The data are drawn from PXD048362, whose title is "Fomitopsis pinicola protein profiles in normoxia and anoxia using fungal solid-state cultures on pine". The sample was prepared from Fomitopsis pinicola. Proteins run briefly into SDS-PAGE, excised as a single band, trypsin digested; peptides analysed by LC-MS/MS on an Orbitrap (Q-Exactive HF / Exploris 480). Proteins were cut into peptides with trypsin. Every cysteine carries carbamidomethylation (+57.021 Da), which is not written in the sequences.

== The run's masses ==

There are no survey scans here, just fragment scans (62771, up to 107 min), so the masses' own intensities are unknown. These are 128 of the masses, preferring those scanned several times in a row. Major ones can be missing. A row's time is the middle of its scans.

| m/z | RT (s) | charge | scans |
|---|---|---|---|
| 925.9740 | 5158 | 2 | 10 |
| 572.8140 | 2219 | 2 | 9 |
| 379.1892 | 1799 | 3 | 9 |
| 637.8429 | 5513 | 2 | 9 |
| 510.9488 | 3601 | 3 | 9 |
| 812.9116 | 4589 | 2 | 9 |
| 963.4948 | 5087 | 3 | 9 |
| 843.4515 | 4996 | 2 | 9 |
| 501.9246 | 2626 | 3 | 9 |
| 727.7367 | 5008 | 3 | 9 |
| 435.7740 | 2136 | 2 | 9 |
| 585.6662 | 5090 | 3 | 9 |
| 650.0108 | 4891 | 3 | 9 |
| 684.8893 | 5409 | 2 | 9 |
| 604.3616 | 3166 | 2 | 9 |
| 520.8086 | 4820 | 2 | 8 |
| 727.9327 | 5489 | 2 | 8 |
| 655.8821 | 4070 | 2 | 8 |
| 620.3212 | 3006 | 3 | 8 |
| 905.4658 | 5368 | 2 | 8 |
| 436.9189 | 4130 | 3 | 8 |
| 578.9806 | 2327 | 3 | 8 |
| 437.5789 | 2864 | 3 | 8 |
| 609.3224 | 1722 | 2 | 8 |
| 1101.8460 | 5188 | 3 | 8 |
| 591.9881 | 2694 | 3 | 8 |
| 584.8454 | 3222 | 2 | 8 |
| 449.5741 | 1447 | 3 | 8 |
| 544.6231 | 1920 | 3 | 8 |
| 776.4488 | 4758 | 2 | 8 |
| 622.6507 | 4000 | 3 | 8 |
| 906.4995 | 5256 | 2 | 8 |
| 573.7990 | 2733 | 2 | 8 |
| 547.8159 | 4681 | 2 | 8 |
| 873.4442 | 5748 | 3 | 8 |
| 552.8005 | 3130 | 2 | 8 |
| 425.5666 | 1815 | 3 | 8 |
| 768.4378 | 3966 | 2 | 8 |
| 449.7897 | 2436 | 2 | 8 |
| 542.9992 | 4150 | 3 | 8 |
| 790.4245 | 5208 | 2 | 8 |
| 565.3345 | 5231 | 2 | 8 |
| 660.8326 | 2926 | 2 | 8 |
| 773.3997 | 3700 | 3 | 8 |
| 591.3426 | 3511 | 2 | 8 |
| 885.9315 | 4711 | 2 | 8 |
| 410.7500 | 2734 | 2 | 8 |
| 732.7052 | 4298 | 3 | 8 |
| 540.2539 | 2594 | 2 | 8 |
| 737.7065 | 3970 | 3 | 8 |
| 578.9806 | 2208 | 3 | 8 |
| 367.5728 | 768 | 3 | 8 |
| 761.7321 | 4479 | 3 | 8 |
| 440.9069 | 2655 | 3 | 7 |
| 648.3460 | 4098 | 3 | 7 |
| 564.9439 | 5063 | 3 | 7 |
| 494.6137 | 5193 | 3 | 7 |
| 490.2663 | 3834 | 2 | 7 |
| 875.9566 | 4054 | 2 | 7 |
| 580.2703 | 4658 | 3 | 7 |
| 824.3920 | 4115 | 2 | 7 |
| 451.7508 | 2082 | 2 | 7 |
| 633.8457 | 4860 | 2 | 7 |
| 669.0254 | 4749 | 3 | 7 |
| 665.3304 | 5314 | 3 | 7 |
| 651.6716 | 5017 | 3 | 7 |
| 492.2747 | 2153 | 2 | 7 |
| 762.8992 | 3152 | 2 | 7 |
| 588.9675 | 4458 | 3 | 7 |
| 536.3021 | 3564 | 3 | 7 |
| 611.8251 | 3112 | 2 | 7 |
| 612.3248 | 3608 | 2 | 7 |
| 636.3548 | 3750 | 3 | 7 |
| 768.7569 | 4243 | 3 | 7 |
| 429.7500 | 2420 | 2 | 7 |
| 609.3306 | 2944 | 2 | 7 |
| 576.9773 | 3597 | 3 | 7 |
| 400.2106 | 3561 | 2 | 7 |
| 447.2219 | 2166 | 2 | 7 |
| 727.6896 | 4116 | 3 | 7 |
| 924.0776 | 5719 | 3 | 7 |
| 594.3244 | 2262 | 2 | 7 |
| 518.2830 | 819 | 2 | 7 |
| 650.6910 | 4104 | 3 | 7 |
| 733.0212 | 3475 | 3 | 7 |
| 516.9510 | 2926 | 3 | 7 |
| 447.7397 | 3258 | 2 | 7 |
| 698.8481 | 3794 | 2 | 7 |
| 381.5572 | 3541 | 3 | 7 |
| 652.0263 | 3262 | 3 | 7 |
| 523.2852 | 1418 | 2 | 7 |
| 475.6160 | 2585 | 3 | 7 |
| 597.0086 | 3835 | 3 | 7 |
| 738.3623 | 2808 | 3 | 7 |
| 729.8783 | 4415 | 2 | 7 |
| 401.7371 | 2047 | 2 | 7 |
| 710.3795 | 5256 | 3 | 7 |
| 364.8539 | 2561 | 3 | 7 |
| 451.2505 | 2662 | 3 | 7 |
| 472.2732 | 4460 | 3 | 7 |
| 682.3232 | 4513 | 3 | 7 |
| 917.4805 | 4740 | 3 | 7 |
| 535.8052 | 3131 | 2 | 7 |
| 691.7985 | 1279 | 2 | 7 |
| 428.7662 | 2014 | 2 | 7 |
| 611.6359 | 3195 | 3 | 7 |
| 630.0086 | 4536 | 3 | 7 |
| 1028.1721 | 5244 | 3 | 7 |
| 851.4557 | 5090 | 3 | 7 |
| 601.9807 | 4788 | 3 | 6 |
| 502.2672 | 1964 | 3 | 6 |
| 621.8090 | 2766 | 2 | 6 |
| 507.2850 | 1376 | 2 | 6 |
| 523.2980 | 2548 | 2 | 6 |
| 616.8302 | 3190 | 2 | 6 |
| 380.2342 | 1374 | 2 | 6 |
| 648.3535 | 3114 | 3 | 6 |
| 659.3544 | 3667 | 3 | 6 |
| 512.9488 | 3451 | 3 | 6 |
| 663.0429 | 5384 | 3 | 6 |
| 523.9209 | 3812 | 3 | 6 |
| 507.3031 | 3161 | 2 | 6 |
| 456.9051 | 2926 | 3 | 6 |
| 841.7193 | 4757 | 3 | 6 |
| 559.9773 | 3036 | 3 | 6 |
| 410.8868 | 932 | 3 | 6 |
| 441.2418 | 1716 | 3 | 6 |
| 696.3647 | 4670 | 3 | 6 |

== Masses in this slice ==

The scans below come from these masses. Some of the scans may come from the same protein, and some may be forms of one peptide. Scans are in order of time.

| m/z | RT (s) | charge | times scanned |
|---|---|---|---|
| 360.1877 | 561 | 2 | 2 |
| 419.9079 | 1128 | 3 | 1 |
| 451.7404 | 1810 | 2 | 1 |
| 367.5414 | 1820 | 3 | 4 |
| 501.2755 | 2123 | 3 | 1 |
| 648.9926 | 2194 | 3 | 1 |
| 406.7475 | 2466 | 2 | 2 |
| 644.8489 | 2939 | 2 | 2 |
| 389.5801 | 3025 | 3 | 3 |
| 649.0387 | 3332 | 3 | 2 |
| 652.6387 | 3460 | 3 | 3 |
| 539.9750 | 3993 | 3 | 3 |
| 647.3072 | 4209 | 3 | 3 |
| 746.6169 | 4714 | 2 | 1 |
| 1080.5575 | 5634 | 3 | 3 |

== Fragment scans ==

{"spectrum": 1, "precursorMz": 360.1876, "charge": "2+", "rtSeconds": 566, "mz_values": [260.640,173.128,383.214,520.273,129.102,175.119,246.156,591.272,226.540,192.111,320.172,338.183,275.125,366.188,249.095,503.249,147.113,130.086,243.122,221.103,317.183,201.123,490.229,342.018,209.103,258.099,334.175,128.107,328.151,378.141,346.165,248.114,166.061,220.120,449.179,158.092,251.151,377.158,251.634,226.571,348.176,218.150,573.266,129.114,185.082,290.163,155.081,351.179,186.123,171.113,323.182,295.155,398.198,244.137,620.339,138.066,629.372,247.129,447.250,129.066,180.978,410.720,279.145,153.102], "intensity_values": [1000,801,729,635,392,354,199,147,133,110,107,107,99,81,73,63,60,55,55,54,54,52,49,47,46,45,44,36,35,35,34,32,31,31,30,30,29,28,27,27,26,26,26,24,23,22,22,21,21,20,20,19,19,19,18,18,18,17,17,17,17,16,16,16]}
ID: no peptide assigned

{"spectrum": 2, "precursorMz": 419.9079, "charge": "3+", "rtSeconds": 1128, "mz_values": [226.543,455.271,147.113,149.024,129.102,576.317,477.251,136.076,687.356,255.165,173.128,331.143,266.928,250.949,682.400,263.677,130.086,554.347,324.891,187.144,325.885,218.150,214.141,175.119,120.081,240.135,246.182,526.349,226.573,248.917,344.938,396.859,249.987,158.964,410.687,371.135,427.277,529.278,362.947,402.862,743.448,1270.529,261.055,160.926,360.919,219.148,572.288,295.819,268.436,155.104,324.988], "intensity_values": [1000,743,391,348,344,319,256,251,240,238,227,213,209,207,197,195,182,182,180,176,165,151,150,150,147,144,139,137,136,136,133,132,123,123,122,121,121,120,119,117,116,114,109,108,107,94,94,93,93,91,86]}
ID: LRGQVQVCAVK [0.99]
Fragment matches: 129.102 y1-H2O, 130.086 y1-NH3, 147.113 y1, 155.104 b3-H2O²⁺, 246.182 y2, 331.143 int VCA, 427.277 a4, 455.271 b4, 477.251 y4, 526.349 a5, 554.347 b5, 576.317 y5, 682.400 b6, 687.356 y6-NH3

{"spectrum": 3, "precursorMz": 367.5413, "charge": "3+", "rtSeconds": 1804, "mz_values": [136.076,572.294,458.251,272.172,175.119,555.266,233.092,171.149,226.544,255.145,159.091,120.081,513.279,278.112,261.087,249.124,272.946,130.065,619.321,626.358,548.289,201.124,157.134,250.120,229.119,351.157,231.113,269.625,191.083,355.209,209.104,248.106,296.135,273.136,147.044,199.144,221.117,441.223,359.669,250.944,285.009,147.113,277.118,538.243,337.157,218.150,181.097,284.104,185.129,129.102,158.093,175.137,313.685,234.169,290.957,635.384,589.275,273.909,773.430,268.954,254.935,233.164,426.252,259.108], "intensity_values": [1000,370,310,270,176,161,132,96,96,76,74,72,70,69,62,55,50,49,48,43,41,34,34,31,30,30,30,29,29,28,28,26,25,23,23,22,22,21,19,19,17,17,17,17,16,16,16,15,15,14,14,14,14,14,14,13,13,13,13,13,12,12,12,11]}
ID: VVEFLSAHAK [0.90]
Fragment matches: 120.081 imm(F), 129.102 y1-H2O, 147.113 y1, 171.149 a2, 199.144 b2, 201.124 y2-NH3, 218.150 y2, 313.685 y6²⁺, 355.209 y3, 513.279 y5, 626.358 y6, 773.430 y7

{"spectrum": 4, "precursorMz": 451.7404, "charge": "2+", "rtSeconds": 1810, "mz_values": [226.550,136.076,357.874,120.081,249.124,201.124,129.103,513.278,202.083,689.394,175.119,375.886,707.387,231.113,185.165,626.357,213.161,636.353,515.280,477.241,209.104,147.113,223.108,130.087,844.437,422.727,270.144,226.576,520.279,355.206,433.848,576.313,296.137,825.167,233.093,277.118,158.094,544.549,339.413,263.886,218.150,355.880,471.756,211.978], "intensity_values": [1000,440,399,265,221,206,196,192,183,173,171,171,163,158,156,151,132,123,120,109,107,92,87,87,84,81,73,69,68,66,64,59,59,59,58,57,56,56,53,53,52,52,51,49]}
Compared with scan 3, this peptide measures about 198.14 Da lighter. Shared peaks include scan 3's y1, y2, y3, y5 and y6.
ID: EFLSAHAK [0.99]
Fragment matches: 120.081 imm(F), 129.103 y1-H2O, 130.087 y1-NH3, 147.113 y1, 201.124 y2-NH3, 218.150 y2, 249.124 a2, 277.118 b2, 296.137 int SAH, 355.206 y3, 477.241 b4, 513.278 y5, 626.357 y6

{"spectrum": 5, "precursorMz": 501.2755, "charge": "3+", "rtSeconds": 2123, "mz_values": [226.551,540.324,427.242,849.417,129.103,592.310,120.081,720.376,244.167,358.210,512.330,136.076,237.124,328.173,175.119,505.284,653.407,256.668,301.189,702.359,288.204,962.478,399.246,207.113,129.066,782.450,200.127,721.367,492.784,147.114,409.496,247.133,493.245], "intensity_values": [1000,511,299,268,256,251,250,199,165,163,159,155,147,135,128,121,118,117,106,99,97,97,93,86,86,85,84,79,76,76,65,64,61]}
ID: GRNVIIEQSFGGPK [0.99]
Fragment matches: 120.081 imm(F), 129.103 y1-H2O, 147.114 y1, 244.167 y2, 301.189 y3, 328.173 b3, 358.210 y4, 399.246 a4, 427.242 b4, 505.284 y5, 512.330 a5, 540.324 b5, 592.310 y6, 653.407 b6, 702.359 y7-H2O, 720.376 y7, 782.450 b7, 849.417 y8, 962.478 y9

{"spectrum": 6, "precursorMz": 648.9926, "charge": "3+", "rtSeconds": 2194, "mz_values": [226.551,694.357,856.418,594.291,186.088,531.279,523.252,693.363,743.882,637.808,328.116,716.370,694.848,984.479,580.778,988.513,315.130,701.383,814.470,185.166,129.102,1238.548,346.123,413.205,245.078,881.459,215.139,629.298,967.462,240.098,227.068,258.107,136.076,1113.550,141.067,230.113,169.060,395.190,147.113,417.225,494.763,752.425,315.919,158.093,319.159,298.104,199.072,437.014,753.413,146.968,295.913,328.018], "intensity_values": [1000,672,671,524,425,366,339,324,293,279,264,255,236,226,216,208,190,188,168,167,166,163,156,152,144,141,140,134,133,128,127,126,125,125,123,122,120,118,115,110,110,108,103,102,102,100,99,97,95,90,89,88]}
ID: EDTIVLNGDGSKDAIQNR [0.99]
Fragment matches: 158.093 y1-NH3, 227.068 b2-H2O, 245.078 b2, 328.116 b3-H2O, 346.123 b3, 417.225 y3, 494.763 y9²⁺, 580.778 y11²⁺, 629.298 y12-NH3²⁺, 637.808 y12²⁺, 694.357 y13²⁺, 716.370 y6, 743.882 y14²⁺, 988.513 y9

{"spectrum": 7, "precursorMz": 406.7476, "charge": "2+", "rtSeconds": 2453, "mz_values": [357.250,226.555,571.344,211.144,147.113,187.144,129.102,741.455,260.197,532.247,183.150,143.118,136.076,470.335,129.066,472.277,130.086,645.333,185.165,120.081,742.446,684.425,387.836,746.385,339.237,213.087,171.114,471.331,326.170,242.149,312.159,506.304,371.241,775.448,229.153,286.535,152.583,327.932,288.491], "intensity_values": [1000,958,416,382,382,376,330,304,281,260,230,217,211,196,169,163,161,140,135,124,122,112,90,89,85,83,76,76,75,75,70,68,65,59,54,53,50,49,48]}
ID: AGIVDPLK [0.99]
Fragment matches: 129.066 b2, 129.102 y1-H2O, 130.086 y1-NH3, 147.113 y1, 242.149 b3, 260.197 y2, 326.170 int DPL, 339.237 y3-H2O, 357.250 y3, 472.277 y4, 571.344 y5, 684.425 y6, 741.455 y7

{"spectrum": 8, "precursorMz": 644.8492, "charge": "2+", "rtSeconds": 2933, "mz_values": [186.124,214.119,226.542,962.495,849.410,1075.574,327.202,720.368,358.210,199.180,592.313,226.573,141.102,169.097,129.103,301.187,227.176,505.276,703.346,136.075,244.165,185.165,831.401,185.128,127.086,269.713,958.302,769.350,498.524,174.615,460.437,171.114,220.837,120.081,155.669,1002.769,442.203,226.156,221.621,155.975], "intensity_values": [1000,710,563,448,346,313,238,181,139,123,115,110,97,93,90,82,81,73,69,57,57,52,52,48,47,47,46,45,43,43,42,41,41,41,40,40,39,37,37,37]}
Against scan 5, the neutral mass is about 213.12 Da lighter. Recurring here: scan 5's y2, y3, y4, y5, y6, y7, y8 and y9. Shifted by that mass: scan 5's b4 to 214.119 (b2 here), b5 to 327.202 (b3 here).
ID: NVIIEQSFGGPK [0.99]
Fragment matches: 120.081 imm(F), 129.103 y1-H2O, 186.124 a2, 199.180 int II-CO, 214.119 b2, 226.156 y2-H2O, 227.176 int II, 244.165 y2, 301.187 y3, 327.202 b3, 358.210 y4, 505.276 y5, 592.313 y6, 703.346 y7-NH3, 720.368 y7, 831.401 y8-H2O, 849.410 y8, 962.495 y9, 1075.574 y10

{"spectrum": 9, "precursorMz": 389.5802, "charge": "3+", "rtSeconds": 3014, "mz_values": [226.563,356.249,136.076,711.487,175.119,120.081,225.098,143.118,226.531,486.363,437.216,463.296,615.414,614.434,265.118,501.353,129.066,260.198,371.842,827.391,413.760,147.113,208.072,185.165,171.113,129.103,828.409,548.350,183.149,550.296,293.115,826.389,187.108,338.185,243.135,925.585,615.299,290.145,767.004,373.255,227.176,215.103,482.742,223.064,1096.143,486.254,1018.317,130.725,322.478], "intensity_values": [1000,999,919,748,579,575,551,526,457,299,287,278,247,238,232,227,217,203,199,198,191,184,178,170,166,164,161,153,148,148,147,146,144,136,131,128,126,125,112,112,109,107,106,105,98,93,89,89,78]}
Against scan 7, the neutral mass is about 354.24 Da heavier. Shared peaks include that scan's b2. Moved by the same mass: that scan's y1 to 501.353 (y4 here), y2 to 614.434 (y5 here), y3 to 711.487 (y6 here), y5 to 925.585 (y8 here).
ID: AGIVDPLKVVR [0.99]
Fragment matches: 129.066 b2, 175.119 y1, 356.249 y6²⁺, 373.255 y3, 413.760 y7²⁺, 463.296 y8²⁺, 501.353 y4, 548.350 y10²⁺, 614.434 y5, 711.487 y6, 925.585 y8

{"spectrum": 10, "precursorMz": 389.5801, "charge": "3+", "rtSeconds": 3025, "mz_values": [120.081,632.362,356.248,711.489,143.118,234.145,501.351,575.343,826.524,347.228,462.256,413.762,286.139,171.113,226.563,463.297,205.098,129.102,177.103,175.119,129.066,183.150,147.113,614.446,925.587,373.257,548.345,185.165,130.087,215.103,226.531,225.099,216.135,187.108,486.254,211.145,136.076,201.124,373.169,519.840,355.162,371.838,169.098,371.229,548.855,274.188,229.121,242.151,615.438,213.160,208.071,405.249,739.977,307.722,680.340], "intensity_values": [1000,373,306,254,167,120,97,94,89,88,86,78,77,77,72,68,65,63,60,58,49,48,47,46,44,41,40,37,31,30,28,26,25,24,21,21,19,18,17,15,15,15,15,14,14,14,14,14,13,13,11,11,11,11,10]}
Same precursor as scan 9 and at about the same time. Shared peaks include scan 9's y3, y4, y6, y6²⁺, y7²⁺, y8, y8²⁺ and y10²⁺.
ID: AGIVDPLKVVR [0.99]
Fragment matches: 129.066 b2, 175.119 y1, 242.151 b3, 274.188 y2, 307.722 y5²⁺, 356.248 y6²⁺, 373.257 y3, 405.249 y7-NH3²⁺, 413.762 y7²⁺, 463.297 y8²⁺, 501.351 y4, 519.840 y9²⁺, 548.345 y10²⁺, 711.489 y6, 826.524 y7, 925.587 y8

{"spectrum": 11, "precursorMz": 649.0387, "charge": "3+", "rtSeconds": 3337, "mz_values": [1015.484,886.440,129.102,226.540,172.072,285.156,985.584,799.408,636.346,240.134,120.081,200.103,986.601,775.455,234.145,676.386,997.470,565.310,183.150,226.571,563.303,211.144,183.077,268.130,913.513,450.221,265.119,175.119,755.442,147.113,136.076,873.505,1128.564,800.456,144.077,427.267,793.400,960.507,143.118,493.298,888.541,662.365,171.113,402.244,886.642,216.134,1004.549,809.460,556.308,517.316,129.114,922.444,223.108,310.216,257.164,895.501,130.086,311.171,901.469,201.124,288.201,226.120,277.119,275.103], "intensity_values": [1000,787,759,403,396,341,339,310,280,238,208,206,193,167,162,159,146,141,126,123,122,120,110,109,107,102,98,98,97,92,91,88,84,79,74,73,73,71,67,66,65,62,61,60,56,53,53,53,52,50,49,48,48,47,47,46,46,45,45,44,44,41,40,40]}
ID: AQKVEFEKPLVLLSESK [0.99]
Fragment matches: 120.081 imm(F), 129.102 y1-H2O, 130.086 y1-NH3, 147.113 y1, 183.077 b2-NH3, 200.103 b2, 216.134 y2-H2O, 234.145 y2, 311.171 b3-NH3, 427.267 b4, 450.221 y4, 493.298 y9²⁺, 556.308 b5, 563.303 y5, 676.386 y6, 775.455 y7, 800.456 y14-H2O²⁺, 809.460 y14²⁺, 873.505 y15²⁺, 888.541 y8, 960.507 b8, 985.584 y9

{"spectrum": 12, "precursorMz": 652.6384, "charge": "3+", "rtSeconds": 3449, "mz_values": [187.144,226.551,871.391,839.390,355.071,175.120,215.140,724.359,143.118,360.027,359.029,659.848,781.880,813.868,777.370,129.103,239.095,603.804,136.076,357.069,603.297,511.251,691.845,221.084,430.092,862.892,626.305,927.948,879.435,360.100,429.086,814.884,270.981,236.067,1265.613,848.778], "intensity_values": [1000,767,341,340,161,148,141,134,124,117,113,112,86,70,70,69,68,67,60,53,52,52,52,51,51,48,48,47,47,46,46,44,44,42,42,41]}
ID: TIDDEIEITEGM[+15.9949]RFDR [0.90]
Fragment matches: 175.120 y1, 187.144 a2, 215.140 b2, 659.848 y11-CH4SO²⁺, 691.845 y11²⁺, 781.880 y13-CH4SO²⁺, 813.868 y13²⁺, 839.390 y14-CH4SO²⁺, 871.391 y14²⁺

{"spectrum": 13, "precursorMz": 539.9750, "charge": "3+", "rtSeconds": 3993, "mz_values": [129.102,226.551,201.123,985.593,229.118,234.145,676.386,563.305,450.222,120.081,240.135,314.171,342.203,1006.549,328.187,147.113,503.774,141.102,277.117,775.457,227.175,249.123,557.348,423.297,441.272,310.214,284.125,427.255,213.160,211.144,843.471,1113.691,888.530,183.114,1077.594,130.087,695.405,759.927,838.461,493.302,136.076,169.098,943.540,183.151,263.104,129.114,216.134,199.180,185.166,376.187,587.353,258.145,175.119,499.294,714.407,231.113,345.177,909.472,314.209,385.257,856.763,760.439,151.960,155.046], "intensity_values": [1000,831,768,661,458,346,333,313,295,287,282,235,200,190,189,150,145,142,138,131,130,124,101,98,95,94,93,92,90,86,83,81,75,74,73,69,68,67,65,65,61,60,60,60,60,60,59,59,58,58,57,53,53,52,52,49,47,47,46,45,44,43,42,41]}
Relative to scan 11, the neutral mass is about 327.19 Da lighter. Shared peaks include scan 11's y1, y2, y4, y5, y6, y7, y9 and y9²⁺. Shifted by that mass: that scan's b5 to 229.118 (b2 here).
ID: VEFEKPLVLLSESK [0.99]
Fragment matches: 120.081 imm(F), 129.102 y1-H2O, 130.087 y1-NH3, 147.113 y1, 183.151 int PL-CO, 185.166 int LV-CO, 199.180 int LL-CO, 201.123 a2, 211.144 int PL, 213.160 int LV, 216.134 y2-H2O, 227.175 int LL, 229.118 b2, 234.145 y2, 240.135 int EK-H2O, 249.123 int EF-CO, 258.145 int EK, 277.117 int EF, 310.214 int PLV, 314.209 int LLS, 345.177 y3-H2O, 376.187 b3, 423.297 int PLVL, 450.222 y4, 493.302 y9²⁺, 557.348 y10²⁺, 563.305 y5, 676.386 y6, 695.405 y12²⁺, 759.927 y13²⁺, 775.457 y7, 843.471 b7, 985.593 y9, 1113.691 y10

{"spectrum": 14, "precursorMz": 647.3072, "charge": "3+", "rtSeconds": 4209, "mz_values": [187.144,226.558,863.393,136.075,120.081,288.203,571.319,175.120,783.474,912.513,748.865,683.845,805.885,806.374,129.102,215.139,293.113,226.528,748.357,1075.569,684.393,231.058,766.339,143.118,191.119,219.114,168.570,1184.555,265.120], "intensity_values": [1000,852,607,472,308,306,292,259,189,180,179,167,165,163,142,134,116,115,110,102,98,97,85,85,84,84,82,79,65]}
Relative to scan 12, this peptide measures about 15.99 Da lighter. Recurring here: scan 12's b2 and y1. Moved by the same mass, divided by the ion's charge: that scan's y11²⁺ to 683.845, y13²⁺ to 805.885, y14²⁺ to 863.393.
ID: TIDDEIEITEGMRFDR [0.90]
Fragment matches: 120.081 imm(F), 175.120 y1, 187.144 a2, 215.139 b2, 219.114 y3²⁺, 683.845 y11²⁺, 748.357 y12²⁺, 748.865 y12²⁺ M+1, 805.885 y13²⁺, 863.393 y14²⁺

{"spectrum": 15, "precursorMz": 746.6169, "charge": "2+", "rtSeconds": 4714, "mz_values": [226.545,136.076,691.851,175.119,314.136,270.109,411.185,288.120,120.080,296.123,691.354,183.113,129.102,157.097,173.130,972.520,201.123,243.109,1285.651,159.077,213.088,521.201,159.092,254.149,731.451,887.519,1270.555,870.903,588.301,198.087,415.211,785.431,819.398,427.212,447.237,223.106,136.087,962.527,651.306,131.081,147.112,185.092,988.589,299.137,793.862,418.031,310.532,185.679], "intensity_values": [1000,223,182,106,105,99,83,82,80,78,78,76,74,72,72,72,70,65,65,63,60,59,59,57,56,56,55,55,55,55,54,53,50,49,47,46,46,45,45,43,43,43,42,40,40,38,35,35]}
ID: no reliable match

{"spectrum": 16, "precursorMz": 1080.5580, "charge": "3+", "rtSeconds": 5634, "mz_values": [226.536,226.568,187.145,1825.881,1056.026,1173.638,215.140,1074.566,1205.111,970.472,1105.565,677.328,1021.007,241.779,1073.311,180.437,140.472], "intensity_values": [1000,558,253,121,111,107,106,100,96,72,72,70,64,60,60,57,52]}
ID: TITTTAEIAQVATISANGDAHVGNLIAQAMEK [0.90]
Fragment matches: 187.145 a2, 215.140 b2, 677.328 y6, 1056.026 y21²⁺, 1074.566 y10, 1105.565 y22²⁺, 1173.638 y11, 1205.111 y24²⁺, 1825.881 y18

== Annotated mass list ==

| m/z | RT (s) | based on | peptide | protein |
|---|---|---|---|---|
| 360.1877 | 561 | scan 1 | unlabelled | - |
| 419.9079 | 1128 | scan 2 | LRGQVQVCAVK | Chaperonin GroL (S8DXD9) |
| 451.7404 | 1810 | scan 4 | EFLSAHAK | Chaperonin GroL (S8DXD9) |
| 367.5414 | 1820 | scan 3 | VVEFLSAHAK | Chaperonin GroL (S8DXD9) |
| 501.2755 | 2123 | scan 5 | GRNVIIEQSFGGPK | Chaperonin GroL (S8DXD9) |
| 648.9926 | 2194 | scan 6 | EDTIVLNGDGSKDAIQNR | Chaperonin GroL (S8DXD9) |
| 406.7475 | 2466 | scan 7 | AGIVDPLK | Chaperonin GroL (S8DXD9) |
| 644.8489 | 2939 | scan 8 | NVIIEQSFGGPK | Chaperonin GroL (S8DXD9) |
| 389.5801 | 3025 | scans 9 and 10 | AGIVDPLKVVR | Chaperonin GroL (S8DXD9) |
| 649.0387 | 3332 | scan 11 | AQKVEFEKPLVLLSESK | Chaperonin GroL (S8DXD9) |
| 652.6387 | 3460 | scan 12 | TIDDEIEITEGM[+15.9949]RFDR | Chaperonin GroL (S8DXD9) |
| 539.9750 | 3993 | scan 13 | VEFEKPLVLLSESK | Chaperonin GroL (S8DXD9) |
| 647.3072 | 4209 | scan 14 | TIDDEIEITEGMRFDR | Chaperonin GroL (S8DXD9) |
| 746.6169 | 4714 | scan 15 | unlabelled | - |
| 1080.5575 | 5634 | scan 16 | TITTTAEIAQVATISANGDAHVGNLIAQAMEK | Chaperonin GroL (S8DXD9) |

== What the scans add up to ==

- Scans 2, 3, 4, 5, 6, 7, 8, 9, 10, 11, 12, 13, 14 and 16: 12 peptides of Chaperonin GroL (FOMPIDRAFT_1025637, S8DXD9, Fomitopsis schrenkii). These scans cover residues 61-74, 153-194, 208-223, 236-252, 293-303, 354-371 and 528-538 of its 585 residues.